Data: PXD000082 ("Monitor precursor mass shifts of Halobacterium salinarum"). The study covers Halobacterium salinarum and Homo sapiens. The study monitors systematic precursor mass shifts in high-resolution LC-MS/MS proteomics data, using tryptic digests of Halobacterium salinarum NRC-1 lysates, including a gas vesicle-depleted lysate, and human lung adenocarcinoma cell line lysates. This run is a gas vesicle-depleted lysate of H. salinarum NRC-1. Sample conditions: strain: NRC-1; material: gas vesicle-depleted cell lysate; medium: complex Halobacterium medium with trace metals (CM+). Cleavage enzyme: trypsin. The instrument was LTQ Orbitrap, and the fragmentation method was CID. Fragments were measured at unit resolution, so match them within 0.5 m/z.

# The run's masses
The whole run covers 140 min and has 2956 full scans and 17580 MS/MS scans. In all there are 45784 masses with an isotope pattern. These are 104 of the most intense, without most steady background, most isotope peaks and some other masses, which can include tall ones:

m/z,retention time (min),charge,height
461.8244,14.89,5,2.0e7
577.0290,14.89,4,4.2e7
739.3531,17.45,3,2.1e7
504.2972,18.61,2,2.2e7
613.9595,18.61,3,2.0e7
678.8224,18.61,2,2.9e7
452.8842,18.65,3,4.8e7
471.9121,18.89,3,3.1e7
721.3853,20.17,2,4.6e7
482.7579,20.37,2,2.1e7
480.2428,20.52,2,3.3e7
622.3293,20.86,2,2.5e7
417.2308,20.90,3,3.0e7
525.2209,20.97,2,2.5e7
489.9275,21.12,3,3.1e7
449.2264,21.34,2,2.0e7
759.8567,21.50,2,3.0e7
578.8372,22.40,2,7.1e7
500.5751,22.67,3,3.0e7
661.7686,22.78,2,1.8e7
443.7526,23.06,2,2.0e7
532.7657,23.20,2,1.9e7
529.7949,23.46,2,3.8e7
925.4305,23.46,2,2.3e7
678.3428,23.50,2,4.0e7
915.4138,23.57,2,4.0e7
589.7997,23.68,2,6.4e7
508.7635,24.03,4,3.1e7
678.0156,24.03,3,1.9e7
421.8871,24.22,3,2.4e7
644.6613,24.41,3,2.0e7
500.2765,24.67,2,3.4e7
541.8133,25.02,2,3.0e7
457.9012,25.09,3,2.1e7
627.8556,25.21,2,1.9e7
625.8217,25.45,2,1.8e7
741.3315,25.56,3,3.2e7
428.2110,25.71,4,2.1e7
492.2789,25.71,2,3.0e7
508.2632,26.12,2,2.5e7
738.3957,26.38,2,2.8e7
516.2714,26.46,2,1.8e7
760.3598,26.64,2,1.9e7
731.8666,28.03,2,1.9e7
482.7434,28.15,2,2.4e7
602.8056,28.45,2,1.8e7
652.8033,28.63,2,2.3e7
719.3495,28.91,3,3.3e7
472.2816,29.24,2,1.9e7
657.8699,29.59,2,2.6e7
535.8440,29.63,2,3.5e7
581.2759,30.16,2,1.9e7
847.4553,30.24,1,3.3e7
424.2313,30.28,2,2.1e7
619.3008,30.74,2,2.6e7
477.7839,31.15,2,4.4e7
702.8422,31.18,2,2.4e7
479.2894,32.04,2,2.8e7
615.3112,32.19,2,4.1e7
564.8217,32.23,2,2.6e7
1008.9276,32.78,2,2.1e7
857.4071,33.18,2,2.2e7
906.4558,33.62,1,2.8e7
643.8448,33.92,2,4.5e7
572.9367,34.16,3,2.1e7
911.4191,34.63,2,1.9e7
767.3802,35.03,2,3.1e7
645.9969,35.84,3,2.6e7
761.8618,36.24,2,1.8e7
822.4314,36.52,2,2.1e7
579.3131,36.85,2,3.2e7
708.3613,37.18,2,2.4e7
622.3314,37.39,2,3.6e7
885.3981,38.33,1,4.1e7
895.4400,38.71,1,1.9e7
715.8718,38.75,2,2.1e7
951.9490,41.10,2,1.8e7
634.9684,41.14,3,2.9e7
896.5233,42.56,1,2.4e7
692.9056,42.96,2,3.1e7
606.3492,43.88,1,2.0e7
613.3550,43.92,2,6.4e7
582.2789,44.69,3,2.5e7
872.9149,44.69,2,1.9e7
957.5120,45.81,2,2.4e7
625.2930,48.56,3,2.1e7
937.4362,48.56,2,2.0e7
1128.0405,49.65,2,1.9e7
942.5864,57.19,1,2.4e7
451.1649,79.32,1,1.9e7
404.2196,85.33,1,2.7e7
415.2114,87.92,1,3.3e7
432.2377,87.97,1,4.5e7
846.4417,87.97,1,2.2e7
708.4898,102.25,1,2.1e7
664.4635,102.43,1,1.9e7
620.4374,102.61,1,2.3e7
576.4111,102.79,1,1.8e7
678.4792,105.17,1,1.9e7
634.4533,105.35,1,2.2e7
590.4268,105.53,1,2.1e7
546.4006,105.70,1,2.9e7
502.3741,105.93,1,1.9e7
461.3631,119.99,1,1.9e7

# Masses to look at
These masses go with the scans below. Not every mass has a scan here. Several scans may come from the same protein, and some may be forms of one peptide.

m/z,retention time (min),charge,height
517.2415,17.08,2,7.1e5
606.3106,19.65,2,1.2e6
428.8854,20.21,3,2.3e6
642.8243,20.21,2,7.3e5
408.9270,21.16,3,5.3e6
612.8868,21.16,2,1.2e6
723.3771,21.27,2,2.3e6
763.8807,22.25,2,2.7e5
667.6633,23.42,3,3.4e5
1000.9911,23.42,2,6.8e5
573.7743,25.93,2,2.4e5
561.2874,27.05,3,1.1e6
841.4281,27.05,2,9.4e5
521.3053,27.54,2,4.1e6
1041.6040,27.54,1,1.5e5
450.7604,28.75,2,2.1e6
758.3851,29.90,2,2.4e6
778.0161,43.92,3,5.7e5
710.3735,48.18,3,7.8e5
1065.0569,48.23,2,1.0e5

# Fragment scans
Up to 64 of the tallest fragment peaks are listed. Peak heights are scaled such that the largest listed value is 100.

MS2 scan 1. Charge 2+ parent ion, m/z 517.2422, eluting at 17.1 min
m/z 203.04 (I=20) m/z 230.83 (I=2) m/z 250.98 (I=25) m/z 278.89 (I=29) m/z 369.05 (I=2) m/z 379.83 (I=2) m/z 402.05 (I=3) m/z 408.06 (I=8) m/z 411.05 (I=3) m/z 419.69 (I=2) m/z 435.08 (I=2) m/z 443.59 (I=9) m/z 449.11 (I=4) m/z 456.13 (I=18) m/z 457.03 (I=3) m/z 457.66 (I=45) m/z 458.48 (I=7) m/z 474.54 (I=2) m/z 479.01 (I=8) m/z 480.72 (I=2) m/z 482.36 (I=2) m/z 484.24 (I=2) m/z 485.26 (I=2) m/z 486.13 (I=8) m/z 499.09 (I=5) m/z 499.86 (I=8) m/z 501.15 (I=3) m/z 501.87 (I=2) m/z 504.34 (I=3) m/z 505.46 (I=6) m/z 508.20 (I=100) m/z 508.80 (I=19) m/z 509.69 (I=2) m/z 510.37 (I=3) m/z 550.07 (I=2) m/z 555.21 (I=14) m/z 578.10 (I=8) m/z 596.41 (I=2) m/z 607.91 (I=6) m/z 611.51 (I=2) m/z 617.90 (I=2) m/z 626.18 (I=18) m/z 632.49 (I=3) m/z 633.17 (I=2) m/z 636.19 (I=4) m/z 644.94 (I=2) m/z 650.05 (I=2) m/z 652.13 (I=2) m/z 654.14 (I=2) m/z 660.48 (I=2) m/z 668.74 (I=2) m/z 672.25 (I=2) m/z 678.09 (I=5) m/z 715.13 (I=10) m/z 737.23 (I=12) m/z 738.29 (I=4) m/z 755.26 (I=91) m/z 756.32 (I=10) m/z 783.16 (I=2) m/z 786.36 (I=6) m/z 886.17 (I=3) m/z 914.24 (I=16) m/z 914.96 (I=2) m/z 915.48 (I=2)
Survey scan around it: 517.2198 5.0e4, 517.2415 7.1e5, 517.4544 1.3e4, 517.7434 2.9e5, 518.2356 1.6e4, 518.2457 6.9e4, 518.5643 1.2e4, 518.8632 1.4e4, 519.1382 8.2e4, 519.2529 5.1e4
Matched peaks: 456.13 = y4, 555.21 = y5 +V, 626.18 = y6 +A, 755.26 = y7 +E, 443.59 = y8^2 +M, 278.89 = b2 +FM, 408.06 = b3 +E, 479.01 = b4 +A, 578.10 = b5 +V, 715.13 = b6 +H, 786.36 = b7 +A, 914.24 = b8 +Q, 457.66 = b8^2, 737.23 = y7-H2O, 250.98 = a2, 508.20 = p-H2O^2, 457.03 = y4 M+1, 756.32 = y7 M+1
Rank 1: FMEAVHAQT (99%)
Protein: A-type ATP synthase subunit H (atpH, Q9HND7)

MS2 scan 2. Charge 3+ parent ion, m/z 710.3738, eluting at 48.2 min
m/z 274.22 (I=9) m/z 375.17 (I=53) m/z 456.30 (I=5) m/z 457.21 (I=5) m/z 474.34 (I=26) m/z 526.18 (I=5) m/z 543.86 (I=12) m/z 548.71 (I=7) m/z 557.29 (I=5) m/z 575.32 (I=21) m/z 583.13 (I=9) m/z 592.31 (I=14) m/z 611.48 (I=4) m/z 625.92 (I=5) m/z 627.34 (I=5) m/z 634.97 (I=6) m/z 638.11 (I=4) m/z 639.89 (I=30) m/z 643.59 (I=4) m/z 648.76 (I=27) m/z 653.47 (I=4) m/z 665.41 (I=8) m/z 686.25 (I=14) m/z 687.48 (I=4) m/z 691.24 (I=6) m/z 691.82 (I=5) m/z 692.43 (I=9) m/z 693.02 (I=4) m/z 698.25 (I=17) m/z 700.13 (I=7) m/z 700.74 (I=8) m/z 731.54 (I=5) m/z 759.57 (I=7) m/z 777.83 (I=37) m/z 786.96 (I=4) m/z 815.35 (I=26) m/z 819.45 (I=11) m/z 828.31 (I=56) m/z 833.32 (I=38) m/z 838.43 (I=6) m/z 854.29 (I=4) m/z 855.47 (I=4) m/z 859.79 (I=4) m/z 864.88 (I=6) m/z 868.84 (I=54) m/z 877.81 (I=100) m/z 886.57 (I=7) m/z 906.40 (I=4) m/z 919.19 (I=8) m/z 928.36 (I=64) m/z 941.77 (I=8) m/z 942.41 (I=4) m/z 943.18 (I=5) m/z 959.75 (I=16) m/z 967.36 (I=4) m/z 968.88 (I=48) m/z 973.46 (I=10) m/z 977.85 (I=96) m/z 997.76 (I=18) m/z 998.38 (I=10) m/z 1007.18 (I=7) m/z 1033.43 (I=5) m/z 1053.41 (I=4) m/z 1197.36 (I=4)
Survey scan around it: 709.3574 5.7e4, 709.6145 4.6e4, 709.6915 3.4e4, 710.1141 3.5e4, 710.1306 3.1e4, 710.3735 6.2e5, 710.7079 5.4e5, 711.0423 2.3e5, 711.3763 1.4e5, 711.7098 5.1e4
Matched peaks: 274.22 = y2 +VR, 375.17 = y3 +T, 474.34 = y4 +V, 575.32 = y5 +T, 833.32 = y7 +EE, 1033.43 = y9 +SL, 838.43 = b8, 967.36 = b9 +E, 548.71 = b10^2 +E, 592.31 = b11^2 +S, 648.76 = b12^2 +L, 777.83 = b14^2 +EE, 828.31 = b15^2 +T, 877.81 = b16^2 +V, 928.36 = b17^2 +T, 977.85 = b18^2 +V, 456.30 = y4-H2O, 557.29 = y5-H2O, 686.25 = y6-H2O, 815.35 = y7-H2O, 583.13 = b11-H2O^2, 639.89 = b12-H2O^2, 819.45 = b15-H2O^2, 868.84 = b16-H2O^2, 968.88 = b18-H2O^2
Rank 1: SGRPLDVLEESLEETVTVR (99%)
Protein: SnRNP homolog (snp, Q9HPS2)

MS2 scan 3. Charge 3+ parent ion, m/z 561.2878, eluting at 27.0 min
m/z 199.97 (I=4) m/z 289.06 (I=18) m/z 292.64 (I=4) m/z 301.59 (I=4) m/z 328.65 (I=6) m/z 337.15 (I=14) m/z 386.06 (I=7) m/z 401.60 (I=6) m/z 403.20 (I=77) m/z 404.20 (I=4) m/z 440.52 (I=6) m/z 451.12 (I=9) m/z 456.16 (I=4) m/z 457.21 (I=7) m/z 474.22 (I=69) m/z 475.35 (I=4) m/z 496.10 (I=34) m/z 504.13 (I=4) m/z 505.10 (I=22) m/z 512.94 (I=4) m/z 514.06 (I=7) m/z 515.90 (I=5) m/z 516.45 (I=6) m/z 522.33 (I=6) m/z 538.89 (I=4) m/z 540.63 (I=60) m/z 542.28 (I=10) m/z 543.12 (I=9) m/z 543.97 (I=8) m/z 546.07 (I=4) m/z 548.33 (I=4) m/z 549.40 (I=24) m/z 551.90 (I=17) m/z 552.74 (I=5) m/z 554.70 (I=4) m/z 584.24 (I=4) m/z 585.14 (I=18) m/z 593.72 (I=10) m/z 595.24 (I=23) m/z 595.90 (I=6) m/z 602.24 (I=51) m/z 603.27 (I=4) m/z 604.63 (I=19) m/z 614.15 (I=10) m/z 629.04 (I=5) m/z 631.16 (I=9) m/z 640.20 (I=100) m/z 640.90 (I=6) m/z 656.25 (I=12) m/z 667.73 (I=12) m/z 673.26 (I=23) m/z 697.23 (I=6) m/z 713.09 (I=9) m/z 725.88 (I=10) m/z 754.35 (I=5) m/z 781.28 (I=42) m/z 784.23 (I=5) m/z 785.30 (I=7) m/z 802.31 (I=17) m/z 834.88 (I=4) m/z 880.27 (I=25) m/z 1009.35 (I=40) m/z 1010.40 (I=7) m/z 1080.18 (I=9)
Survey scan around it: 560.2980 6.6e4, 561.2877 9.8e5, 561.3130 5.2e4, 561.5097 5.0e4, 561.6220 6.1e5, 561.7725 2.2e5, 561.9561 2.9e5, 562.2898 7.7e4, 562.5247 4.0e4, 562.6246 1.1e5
Matched peaks: 289.06 = y3 +GGR, 403.20 = y4 +N, 474.22 = y5 +A, 602.24 = y6 +Q, 301.59 = y6^2, 673.26 = y7 +A, 337.15 = y7^2, 802.31 = y8 +E, 401.60 = y8^2, 451.12 = y9^2 +V, 515.90 = y10^2 +E, 593.72 = y12^2 +VG, 496.10 = b5, 595.24 = b6 +V, 781.28 = b8 +GE, 880.27 = b9 +V, 1009.35 = b10 +E, 505.10 = b10^2, 540.63 = b11^2 +A, 604.63 = b12^2 +Q, 640.20 = b13^2 +A, 697.23 = b14^2 +N, 725.88 = b15^2 +G, 754.35 = b16^2 +G, 386.06 = y4-NH3, 456.16 = y5-H2O, 457.21 = y5-NH3, 584.24 = y6-H2O, 656.25 = y7-NH3, 784.23 = y8-H2O, 785.30 = y8-NH3, 631.16 = b13-H2O^2, 585.14 = y6-NH3 or y12-NH3^2, 404.20 = y4 M+1, 475.35 = y5 M+1, 603.27 = y6 M+1, 1010.40 = b10 M+1
Rank 1: VPEAVVGEVEAQANGGR (99%)
Protein: ArNOG04375 family protein (Homolog to PilT-typeATPase) (VNG_2615C, Q9HMB8)

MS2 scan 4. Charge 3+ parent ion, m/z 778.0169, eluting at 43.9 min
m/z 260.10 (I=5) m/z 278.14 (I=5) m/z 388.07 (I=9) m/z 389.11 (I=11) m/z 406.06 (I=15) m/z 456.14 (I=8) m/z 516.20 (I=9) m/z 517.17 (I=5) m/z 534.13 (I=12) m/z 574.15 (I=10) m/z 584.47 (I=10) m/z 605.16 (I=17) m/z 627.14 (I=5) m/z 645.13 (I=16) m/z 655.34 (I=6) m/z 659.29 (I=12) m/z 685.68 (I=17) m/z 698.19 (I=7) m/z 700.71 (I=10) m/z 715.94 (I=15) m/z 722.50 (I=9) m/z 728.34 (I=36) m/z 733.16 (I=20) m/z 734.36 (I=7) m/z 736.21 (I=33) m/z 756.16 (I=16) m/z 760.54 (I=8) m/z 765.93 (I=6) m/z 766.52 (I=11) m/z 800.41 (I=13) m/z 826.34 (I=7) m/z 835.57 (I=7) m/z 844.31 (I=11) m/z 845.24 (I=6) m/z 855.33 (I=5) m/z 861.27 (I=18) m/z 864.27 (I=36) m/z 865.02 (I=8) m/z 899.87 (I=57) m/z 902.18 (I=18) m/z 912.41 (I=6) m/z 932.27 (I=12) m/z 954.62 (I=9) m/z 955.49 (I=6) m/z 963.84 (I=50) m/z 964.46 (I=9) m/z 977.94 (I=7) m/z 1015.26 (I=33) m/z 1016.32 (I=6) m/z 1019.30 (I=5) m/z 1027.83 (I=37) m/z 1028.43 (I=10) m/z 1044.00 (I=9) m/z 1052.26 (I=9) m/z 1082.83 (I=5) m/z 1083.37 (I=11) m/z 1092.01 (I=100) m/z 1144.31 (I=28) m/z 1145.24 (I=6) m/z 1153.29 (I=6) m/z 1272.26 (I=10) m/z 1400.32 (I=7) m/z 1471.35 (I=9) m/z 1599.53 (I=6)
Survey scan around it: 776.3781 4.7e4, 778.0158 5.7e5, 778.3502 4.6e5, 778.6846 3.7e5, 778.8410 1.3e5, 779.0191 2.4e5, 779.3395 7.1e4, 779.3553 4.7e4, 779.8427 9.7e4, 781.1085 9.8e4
Matched peaks: 605.16 = y5, 1015.26 = y9, 1144.31 = y10 +E, 1272.26 = y12 +AG, 700.71 = y13^2 +Q, 1471.35 = y14 +A, 736.21 = y14^2, 861.27 = b8, 932.27 = b9 +A, 659.29 = b13^2, 715.94 = b14^2 +I, 864.27 = b17^2 +VTP, 756.16 = b15-H2O^2, 855.33 = b17-H2O^2, 902.18 = y8 or y17^2, 1016.32 = y9 M+1, 1145.24 = y10 M+1
Rank 1: DPDSDTDDAQAGEIVTPEITSR (55%)
Protein: ArNOG04375 family protein (Homolog to PilT-typeATPase) (VNG_2615C, Q9HMB8), if the peptide is right

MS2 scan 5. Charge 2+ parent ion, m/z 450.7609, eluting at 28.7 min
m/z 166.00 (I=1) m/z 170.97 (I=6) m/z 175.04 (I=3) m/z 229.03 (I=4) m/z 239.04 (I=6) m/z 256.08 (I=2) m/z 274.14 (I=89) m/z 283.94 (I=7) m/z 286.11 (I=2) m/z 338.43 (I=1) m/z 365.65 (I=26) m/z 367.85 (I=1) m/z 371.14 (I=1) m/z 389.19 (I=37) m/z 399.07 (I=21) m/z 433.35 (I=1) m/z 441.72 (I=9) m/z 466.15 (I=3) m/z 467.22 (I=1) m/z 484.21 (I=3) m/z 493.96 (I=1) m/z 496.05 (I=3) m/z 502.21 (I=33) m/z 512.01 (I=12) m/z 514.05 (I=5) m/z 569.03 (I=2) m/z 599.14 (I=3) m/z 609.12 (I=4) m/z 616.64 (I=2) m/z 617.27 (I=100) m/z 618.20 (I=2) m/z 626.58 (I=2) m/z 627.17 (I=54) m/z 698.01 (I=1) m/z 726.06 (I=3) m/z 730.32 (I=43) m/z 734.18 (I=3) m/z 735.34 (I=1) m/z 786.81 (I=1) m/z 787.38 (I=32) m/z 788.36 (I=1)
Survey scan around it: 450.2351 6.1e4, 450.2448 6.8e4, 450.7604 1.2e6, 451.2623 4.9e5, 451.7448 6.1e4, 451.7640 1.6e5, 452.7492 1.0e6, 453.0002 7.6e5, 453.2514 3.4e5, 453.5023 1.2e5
Matched peaks: 175.04 = y1 +R, 274.14 = y2 +V, 389.19 = y3 +D, 502.21 = y4 +I, 617.27 = y5 +D, 730.32 = y6 +I, 365.65 = y6^2, 787.38 = y7 +G, 170.97 = b2 +LG, 283.94 = b3 +I, 399.07 = b4 +D, 512.01 = b5 +I, 627.17 = b6 +D, 609.12 = b6-H2O, 441.72 = p-H2O^2, 618.20 = y5 M+1, 788.36 = y7 M+1
Rank 1: LGIDIDVR (99%)
Protein: ArNOG04375 family protein (Homolog to PilT-typeATPase) (VNG_2615C, Q9HMB8)

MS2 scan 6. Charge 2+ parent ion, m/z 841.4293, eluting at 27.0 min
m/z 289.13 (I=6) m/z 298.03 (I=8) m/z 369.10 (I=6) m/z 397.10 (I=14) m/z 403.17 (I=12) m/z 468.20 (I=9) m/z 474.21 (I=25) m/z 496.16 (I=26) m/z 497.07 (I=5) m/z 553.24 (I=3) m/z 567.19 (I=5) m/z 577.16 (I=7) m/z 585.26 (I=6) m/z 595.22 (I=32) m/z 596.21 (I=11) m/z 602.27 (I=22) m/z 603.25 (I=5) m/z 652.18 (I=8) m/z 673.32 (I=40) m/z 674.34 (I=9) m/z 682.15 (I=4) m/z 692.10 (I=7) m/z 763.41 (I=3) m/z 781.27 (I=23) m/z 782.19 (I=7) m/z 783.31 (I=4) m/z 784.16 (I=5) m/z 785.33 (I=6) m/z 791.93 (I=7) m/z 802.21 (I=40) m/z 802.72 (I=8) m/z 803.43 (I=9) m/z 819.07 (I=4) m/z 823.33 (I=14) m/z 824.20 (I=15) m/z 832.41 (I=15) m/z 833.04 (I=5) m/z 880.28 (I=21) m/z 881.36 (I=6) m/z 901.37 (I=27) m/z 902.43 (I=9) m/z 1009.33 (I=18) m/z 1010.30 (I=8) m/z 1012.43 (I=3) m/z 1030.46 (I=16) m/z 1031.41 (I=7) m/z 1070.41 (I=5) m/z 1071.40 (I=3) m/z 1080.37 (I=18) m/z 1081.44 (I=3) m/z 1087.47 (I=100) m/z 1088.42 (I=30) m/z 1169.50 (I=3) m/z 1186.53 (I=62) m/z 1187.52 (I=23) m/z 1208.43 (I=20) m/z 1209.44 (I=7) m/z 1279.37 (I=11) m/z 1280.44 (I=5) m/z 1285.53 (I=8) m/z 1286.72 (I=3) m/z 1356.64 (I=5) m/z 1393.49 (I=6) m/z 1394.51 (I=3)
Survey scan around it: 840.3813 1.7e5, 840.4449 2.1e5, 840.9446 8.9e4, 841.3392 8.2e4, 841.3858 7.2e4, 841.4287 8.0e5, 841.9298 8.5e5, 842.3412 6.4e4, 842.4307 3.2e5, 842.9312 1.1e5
Same neutral mass as scan 3, in a different charge state and at about the same time. The peaks in common include scan 3's b9, b10, y3, y4, y5, y6, y7 and y8.
Matched peaks: 289.13 = y3 +GGR, 403.17 = y4 +N, 474.21 = y5 +A, 602.27 = y6 +Q, 673.32 = y7 +A, 802.21 = y8 +E, 901.37 = y9 +V, 1030.46 = y10 +E, 1087.47 = y11 +G, 1186.53 = y12 +V, 1285.53 = y13 +V, 1356.64 = y14 +A, 791.93 = y16^2 +PE, 397.10 = b4, 496.16 = b5 +V, 595.22 = b6 +V, 652.18 = b7 +G, 781.27 = b8 +E, 880.28 = b9 +V, 1009.33 = b10 +E, 1080.37 = b11 +A, 1208.43 = b12 +Q, 1279.37 = b13 +A, 1393.49 = b14 +N, 784.16 = y8-H2O, 785.33 = y8-NH3, 1012.43 = y10-H2O, 1070.41 = y11-NH3, 1169.50 = y12-NH3, 577.16 = b6-H2O, 763.41 = b8-H2O, 298.03 = a3, 369.10 = a4, 468.20 = a5, 567.19 = a6, 832.41 = p-H2O^2, 497.07 = b5 M+1, 596.21 = b6 M+1, 603.25 = y6 M+1, 674.34 = y7 M+1, 782.19 = b8 M+1, 881.36 = b9 M+1, 902.43 = y9 M+1, 1010.30 = b10 M+1, 1031.41 = y10 M+1, 1071.40 = y11-NH3 M+1, 1081.44 = b11 M+1, 1088.42 = y11 M+1, 1187.52 = y12 M+1, 1209.44 = b12 M+1, 1280.44 = b13 M+1, 1286.72 = y13 M+1, 1394.51 = b14 M+1
Rank 1: VPEAVVGEVEAQANGGR (99%)
Protein: ArNOG04375 family protein (Homolog to PilT-typeATPase) (VNG_2615C, Q9HMB8)

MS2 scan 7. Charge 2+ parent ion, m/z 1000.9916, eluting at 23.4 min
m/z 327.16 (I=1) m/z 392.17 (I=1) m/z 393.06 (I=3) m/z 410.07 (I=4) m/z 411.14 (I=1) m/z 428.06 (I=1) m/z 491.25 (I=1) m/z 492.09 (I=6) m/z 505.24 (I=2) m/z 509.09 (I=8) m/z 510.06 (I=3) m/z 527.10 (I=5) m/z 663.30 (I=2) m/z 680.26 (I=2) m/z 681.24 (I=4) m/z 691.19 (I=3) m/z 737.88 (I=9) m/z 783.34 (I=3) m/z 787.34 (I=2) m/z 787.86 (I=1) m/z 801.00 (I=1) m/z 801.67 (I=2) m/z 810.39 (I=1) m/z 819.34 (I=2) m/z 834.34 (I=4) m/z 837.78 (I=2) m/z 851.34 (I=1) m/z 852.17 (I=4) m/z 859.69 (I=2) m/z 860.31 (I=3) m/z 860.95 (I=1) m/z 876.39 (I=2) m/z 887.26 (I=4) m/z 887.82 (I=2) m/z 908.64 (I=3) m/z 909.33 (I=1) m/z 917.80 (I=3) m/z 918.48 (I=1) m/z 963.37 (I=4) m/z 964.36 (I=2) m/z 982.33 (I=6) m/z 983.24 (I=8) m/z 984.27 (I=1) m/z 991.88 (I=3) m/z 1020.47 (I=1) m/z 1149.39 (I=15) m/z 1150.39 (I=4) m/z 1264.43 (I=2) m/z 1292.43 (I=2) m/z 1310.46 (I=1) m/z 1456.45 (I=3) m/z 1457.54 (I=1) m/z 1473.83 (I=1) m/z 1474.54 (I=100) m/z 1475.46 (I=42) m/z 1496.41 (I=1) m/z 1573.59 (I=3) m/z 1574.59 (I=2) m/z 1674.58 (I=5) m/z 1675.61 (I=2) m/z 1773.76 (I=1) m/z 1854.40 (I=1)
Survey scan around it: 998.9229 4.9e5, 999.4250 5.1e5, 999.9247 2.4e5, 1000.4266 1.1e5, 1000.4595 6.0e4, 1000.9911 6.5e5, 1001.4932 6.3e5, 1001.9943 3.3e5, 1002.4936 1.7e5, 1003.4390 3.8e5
Matched peaks: 505.24 = y5, 691.19 = y7 +GE, 963.37 = y11, 1149.39 = y13 +GE, 1264.43 = y14 +D, 1474.54 = y16 +PL, 737.88 = y16^2, 1573.59 = y17 +V, 787.34 = y17^2, 1674.58 = y18 +T, 837.78 = y18^2, 887.26 = y19^2 +V, 527.10 = b5, 852.17 = b8 +PLD, 1456.45 = y16-H2O, 410.07 = b4-H2O, 509.09 = b5-H2O, 834.34 = b8-H2O, 991.88 = p-H2O^2, 964.36 = y11 M+1, 1150.39 = y13 M+1, 1475.46 = y16 M+1, 1574.59 = y17 M+1, 1675.61 = y18 M+1
Rank 1: QVVTVPLDGESGGAGESGVDK (99%)
Protein: ArNOG04375 family protein (Homolog to PilT-typeATPase) (VNG_2615C, Q9HMB8)

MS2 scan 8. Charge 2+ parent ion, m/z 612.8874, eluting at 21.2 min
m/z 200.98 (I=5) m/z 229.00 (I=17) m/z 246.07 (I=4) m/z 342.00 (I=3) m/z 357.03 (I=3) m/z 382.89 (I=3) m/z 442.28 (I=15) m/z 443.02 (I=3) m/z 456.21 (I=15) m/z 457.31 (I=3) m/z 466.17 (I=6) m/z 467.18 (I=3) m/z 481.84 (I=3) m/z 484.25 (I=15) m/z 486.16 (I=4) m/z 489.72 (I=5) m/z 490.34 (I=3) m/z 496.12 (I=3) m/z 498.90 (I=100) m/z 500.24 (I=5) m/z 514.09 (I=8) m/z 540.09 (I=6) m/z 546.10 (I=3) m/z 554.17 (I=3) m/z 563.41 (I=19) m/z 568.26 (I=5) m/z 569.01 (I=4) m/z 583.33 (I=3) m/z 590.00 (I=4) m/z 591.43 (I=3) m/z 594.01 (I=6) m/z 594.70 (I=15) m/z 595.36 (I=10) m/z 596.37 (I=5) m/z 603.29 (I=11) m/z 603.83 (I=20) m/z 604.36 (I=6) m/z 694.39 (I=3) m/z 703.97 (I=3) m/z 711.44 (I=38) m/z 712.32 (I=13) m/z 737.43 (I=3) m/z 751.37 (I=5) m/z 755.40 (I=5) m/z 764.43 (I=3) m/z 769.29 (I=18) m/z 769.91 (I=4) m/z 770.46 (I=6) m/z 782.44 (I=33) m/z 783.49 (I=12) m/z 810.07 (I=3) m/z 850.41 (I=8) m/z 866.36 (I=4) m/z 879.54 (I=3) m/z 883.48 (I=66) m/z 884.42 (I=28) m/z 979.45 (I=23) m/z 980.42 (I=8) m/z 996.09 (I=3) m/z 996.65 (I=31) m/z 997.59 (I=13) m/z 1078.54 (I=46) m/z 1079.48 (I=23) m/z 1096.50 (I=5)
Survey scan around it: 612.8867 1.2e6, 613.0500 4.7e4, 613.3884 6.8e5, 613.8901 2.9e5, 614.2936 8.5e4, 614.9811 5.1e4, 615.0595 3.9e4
Matched peaks: 246.07 = y2 +VK, 456.21 = y4 +PI, 711.44 = y6 +VR, 782.44 = y7 +A, 883.48 = y8 +T, 442.28 = y8^2, 996.65 = y9 +I, 498.90 = y9^2, 563.41 = y10^2 +E, 229.00 = b2 +VE, 342.00 = b3 +I, 443.02 = b4 +T, 514.09 = b5 +A, 769.29 = b7 +VR, 866.36 = b8 +P, 979.45 = b9 +I, 1078.54 = b10 +V, 694.39 = y6-NH3, 764.43 = y7-H2O, 496.12 = b5-H2O, 751.37 = b7-H2O, 200.98 = a2, 486.16 = a5, 595.36 = y5-NH3 or b6-H2O, 603.83 = p-H2O^2, 457.31 = y4 M+1, 712.32 = y6 M+1, 783.49 = y7 M+1, 884.42 = y8 M+1, 980.42 = b9 M+1, 997.59 = y9 M+1, 1079.48 = b10 M+1
Rank 1: VEITAVRPIVK (99%)
Protein: ArNOG04375 family protein (Homolog to PilT-typeATPase) (VNG_2615C, Q9HMB8)

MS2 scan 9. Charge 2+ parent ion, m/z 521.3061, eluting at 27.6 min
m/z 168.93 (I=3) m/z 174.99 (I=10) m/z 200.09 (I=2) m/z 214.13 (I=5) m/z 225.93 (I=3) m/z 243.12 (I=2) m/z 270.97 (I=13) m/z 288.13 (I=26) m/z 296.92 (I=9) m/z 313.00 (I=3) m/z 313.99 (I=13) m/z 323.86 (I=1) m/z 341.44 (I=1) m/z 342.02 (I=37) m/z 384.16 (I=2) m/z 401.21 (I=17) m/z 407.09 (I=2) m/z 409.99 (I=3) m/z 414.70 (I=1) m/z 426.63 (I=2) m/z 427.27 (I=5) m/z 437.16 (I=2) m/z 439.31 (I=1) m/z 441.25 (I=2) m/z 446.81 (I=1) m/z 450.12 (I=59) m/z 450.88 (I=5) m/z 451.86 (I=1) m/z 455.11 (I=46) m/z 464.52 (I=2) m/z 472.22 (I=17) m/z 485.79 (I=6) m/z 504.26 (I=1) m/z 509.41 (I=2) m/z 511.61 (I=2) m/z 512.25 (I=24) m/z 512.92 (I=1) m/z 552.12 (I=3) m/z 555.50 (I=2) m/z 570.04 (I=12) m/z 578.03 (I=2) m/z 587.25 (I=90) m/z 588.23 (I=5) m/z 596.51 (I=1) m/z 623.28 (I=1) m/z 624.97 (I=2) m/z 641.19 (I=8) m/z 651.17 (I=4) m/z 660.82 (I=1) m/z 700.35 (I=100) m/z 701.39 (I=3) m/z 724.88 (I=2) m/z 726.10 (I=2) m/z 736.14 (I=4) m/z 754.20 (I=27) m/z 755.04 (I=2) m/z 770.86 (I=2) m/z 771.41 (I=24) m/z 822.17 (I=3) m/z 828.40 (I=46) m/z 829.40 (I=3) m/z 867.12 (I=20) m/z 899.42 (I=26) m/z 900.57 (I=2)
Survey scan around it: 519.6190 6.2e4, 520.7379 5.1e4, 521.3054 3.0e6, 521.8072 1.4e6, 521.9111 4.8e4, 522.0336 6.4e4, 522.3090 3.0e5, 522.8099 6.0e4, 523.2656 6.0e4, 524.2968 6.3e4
Matched peaks: 174.99 = y1 +R, 288.13 = y2 +I, 401.21 = y3 +I, 472.22 = y4 +A, 587.25 = y5 +D, 700.35 = y6 +I, 771.41 = y7 +A, 828.40 = y8 +G, 899.42 = y9 +A, 450.12 = y9^2, 485.79 = y10^2 +A, 214.13 = b3 +AAA, 270.97 = b4 +G, 342.02 = b5 +A, 455.11 = b6 +I, 570.04 = b7 +D, 641.19 = b8 +A, 754.20 = b9 +I, 384.16 = y3-NH3, 552.12 = b7-H2O, 243.12 = a4, 512.25 = p-H2O^2, 588.23 = y5 M+1, 701.39 = y6 M+1, 755.04 = b9 M+1, 829.40 = y8 M+1, 900.57 = y9 M+1
Rank 1: AAAGAIDAIIR (99%)
Protein: ArNOG04375 family protein (Homolog to PilT-typeATPase) (VNG_2615C, Q9HMB8)

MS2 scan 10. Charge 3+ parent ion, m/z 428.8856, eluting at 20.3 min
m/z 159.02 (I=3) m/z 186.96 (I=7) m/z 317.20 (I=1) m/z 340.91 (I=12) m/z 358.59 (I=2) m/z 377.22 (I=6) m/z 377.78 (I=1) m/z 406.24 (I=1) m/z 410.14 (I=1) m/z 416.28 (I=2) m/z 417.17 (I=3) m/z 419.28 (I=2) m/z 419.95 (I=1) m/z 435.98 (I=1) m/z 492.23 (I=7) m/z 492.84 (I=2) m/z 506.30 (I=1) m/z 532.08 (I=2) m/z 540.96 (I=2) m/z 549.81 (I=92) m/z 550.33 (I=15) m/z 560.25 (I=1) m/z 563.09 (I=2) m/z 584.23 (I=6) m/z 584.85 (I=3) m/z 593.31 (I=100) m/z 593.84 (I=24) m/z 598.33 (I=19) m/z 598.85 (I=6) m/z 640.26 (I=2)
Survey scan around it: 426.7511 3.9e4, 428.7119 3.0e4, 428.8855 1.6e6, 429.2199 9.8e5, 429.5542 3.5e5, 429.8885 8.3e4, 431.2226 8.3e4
Matched peaks: 416.28 = y4, 640.26 = y6 +SH, 377.22 = y7^2 +I, 492.23 = y9^2 +DD, 549.81 = y10^2 +D, 593.31 = y11^2 +S, 417.17 = b4, 532.08 = b5 +D, 584.23 = y11-H2O^2
Rank 1: VSDDDISHVIGK (99%)
Protein: ArNOG04375 family protein (Homolog to PilT-typeATPase) (VNG_2615C, Q9HMB8)

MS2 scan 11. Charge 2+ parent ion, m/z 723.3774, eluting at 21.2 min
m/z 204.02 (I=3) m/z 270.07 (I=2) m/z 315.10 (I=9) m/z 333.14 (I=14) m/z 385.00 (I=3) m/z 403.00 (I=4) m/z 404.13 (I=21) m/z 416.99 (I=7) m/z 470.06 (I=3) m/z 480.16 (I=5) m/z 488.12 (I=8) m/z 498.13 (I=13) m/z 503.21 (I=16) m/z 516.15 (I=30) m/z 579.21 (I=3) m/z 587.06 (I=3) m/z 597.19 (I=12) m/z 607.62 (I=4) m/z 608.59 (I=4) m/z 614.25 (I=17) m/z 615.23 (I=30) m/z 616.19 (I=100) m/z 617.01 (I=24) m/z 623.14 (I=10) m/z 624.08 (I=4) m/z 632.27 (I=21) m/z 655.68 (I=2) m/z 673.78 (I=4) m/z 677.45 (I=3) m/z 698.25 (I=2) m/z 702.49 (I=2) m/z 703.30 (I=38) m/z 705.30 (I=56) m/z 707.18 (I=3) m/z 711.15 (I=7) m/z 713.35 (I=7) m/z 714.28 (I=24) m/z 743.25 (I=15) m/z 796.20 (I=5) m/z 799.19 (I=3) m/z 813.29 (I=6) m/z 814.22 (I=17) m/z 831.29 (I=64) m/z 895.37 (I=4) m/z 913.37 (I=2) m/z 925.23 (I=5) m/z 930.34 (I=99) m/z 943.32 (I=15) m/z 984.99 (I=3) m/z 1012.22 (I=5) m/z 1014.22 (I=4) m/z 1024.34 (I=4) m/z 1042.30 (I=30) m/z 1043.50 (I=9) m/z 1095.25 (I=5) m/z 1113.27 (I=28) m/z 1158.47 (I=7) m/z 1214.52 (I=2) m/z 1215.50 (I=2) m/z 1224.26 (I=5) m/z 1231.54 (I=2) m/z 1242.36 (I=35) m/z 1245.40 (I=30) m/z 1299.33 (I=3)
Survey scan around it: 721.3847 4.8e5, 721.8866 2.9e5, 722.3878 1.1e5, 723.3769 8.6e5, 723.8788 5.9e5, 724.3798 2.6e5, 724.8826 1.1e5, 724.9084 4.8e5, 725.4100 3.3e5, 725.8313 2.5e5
Matched peaks: 204.02 = y2 +GK, 333.14 = y3 +E, 404.13 = y4 +A, 503.21 = y5 +V, 632.27 = y6 +E, 703.30 = y7 +A, 831.29 = y8 +Q, 930.34 = y9 +V, 1158.47 = y11 +DI, 1245.40 = y12 +S, 623.14 = y12^2, 673.78 = y13^2 +T, 403.00 = b4, 516.15 = b5 +I, 615.23 = b6 +V, 743.25 = b7 +Q, 814.22 = b8 +A, 943.32 = b9 +E, 1042.30 = b10 +V, 1113.27 = b11 +A, 1242.36 = b12 +E, 1299.33 = b13 +G, 315.10 = y3-H2O, 813.29 = y8-H2O, 913.37 = y9-NH3, 270.07 = b3-H2O, 385.00 = b4-H2O, 498.13 = b5-H2O, 597.19 = b6-H2O, 796.20 = b8-H2O, 925.23 = b9-H2O, 1024.34 = b10-H2O, 488.12 = a5, 1214.52 = a12, 614.25 = y6-H2O or y12-H2O^2, 714.28 = p-H2O^2
Rank 1: VTSDIVQAEVAEGK (99%)
Protein: ArNOG04375 family protein (Homolog to PilT-typeATPase) (VNG_2615C, Q9HMB8)

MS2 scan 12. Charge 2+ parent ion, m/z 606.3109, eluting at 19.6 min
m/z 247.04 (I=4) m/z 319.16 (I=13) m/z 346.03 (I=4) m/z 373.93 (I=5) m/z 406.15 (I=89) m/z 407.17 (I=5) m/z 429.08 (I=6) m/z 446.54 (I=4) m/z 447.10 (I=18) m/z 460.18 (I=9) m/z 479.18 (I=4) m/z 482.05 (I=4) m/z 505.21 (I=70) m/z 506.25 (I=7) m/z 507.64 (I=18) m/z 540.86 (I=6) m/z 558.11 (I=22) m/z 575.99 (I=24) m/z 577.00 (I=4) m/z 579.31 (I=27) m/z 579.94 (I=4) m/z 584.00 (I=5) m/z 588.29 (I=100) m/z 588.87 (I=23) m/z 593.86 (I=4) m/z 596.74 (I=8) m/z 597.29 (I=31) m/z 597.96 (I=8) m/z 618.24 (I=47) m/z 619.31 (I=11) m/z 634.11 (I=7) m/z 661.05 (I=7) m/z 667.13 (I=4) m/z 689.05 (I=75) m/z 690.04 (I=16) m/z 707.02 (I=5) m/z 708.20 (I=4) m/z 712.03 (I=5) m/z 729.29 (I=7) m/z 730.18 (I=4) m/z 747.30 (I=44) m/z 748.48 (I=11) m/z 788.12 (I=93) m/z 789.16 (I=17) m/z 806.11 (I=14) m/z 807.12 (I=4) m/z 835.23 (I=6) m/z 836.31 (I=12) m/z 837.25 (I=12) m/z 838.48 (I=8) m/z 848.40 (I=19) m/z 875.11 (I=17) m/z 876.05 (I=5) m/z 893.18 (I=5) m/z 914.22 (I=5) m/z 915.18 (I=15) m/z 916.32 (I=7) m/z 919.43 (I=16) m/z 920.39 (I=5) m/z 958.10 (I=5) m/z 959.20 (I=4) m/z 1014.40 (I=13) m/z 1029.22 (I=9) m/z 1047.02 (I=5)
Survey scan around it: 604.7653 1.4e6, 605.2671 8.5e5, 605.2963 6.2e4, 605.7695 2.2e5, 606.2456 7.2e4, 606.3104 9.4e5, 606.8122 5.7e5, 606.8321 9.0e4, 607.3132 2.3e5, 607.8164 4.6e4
Matched peaks: 319.16 = y3 +TAK, 406.15 = y4 +S, 505.21 = y5 +V, 618.24 = y6 +I, 747.30 = y7 +E, 848.40 = y8 +T, 919.43 = y9 +A, 460.18 = y9^2, 729.29 = y7-H2O, 346.03 = b3-H2O, 447.10 = b4-H2O, 597.29 = p-H2O^2, 407.17 = y4 M+1, 506.25 = y5 M+1, 619.31 = y6 M+1, 748.48 = y7 M+1, 920.39 = y9 M+1
Rank 1: EYATEIVSTAK (99%)
Protein: ArNOG04375 family protein (Homolog to PilT-typeATPase) (VNG_2615C, Q9HMB8)

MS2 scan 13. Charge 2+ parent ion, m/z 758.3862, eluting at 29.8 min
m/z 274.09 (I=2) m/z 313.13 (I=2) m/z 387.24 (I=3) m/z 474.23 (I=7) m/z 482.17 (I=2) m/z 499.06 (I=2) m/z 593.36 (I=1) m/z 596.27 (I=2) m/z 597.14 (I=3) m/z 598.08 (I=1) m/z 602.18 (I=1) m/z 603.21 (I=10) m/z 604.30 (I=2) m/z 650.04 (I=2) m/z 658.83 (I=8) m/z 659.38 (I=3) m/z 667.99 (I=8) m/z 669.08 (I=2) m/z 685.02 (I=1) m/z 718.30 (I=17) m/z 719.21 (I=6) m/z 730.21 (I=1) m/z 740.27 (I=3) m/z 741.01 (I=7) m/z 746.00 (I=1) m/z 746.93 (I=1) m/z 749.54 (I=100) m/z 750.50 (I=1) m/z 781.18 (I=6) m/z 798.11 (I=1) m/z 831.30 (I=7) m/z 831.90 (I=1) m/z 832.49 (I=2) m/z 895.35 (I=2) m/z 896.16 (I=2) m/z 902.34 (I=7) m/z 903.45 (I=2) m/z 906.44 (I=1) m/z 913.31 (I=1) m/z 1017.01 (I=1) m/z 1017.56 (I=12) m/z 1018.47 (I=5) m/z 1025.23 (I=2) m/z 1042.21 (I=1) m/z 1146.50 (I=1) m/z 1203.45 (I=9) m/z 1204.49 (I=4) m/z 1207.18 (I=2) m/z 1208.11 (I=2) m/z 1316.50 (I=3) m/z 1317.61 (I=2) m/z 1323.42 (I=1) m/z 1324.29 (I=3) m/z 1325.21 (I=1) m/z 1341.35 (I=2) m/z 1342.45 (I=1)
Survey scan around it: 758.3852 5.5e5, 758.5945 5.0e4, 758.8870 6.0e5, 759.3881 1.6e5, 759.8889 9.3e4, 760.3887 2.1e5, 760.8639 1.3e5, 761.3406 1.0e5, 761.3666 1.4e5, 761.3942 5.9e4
Matched peaks: 274.09 = y2 +VR, 387.24 = y3 +L, 474.23 = y4 +S, 603.21 = y5 +E, 718.30 = y6 +D, 831.30 = y7 +L, 902.34 = y8 +A, 1017.56 = y9 +D, 1203.45 = y11 +GE, 1316.50 = y12 +I, 658.83 = y12^2, 313.13 = b3 +QAI, 913.31 = b9, 482.17 = b5-NH3, 597.14 = b6-NH3, 781.18 = b8-NH3, 895.35 = b9-H2O, 896.16 = b9-NH3, 1025.23 = b10-NH3, 749.54 = p-H2O^2, 598.08 = b6-NH3 M+1, 604.30 = y5 M+1, 719.21 = y6 M+1, 903.45 = y8 M+1, 1018.47 = y9 M+1, 1204.49 = y11 M+1, 1317.61 = y12 M+1
Rank 1: QAIGEDALDESLVR (99%)
Protein: ArNOG04375 family protein (Homolog to PilT-typeATPase) (VNG_2615C, Q9HMB8)

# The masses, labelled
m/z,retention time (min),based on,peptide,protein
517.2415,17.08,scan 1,FMEAVHAQT,atpH
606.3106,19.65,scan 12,EYATEIVSTAK,ArNOG04375 family protein (Homolog to PilT-typeATPase) (Q9HMB8)
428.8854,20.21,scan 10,VSDDDISHVIGK,ArNOG04375 family protein (Homolog to PilT-typeATPase) (Q9HMB8)
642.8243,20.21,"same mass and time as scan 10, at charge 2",VSDDDISHVIGK,ArNOG04375 family protein (Homolog to PilT-typeATPase) (Q9HMB8)
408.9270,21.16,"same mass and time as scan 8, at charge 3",VEITAVRPIVK,ArNOG04375 family protein (Homolog to PilT-typeATPase) (Q9HMB8)
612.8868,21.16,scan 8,VEITAVRPIVK,ArNOG04375 family protein (Homolog to PilT-typeATPase) (Q9HMB8)
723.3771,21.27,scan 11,VTSDIVQAEVAEGK,ArNOG04375 family protein (Homolog to PilT-typeATPase) (Q9HMB8)
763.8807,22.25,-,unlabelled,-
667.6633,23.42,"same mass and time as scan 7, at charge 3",QVVTVPLDGESGGAGESGVDK,ArNOG04375 family protein (Homolog to PilT-typeATPase) (Q9HMB8)
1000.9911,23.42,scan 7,QVVTVPLDGESGGAGESGVDK,ArNOG04375 family protein (Homolog to PilT-typeATPase) (Q9HMB8)
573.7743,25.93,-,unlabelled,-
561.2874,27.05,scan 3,VPEAVVGEVEAQANGGR,ArNOG04375 family protein (Homolog to PilT-typeATPase) (Q9HMB8)
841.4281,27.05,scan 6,VPEAVVGEVEAQANGGR,ArNOG04375 family protein (Homolog to PilT-typeATPase) (Q9HMB8)
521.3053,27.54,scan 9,AAAGAIDAIIR,ArNOG04375 family protein (Homolog to PilT-typeATPase) (Q9HMB8)
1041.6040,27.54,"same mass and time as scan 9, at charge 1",AAAGAIDAIIR,ArNOG04375 family protein (Homolog to PilT-typeATPase) (Q9HMB8)
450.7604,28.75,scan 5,LGIDIDVR,ArNOG04375 family protein (Homolog to PilT-typeATPase) (Q9HMB8)
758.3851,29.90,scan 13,QAIGEDALDESLVR,ArNOG04375 family protein (Homolog to PilT-typeATPase) (Q9HMB8)
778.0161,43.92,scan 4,DPDSDTDDAQAGEIVTPEITSR (uncertain),"ArNOG04375 family protein (Homolog to PilT-typeATPase) (Q9HMB8), if the peptide is right"
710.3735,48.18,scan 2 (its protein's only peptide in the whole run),SGRPLDVLEESLEETVTVR,snp (rests on one peptide)
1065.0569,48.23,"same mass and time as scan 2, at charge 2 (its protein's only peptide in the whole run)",SGRPLDVLEESLEETVTVR,snp (rests on one peptide)

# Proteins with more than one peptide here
- Scans 3, 5, 6, 7, 8, 9, 10, 11, 12 and 13: 9 peptides of ArNOG04375 family protein (Homolog to PilT-typeATPase) (VNG_2615C, Q9HMB8). These scans cover residues 31-47, 86-96, 107-120, 171-195, 230-240, 441-461, 493-504 and 516-523 of its 619 residues. Scan 4 may belong here too.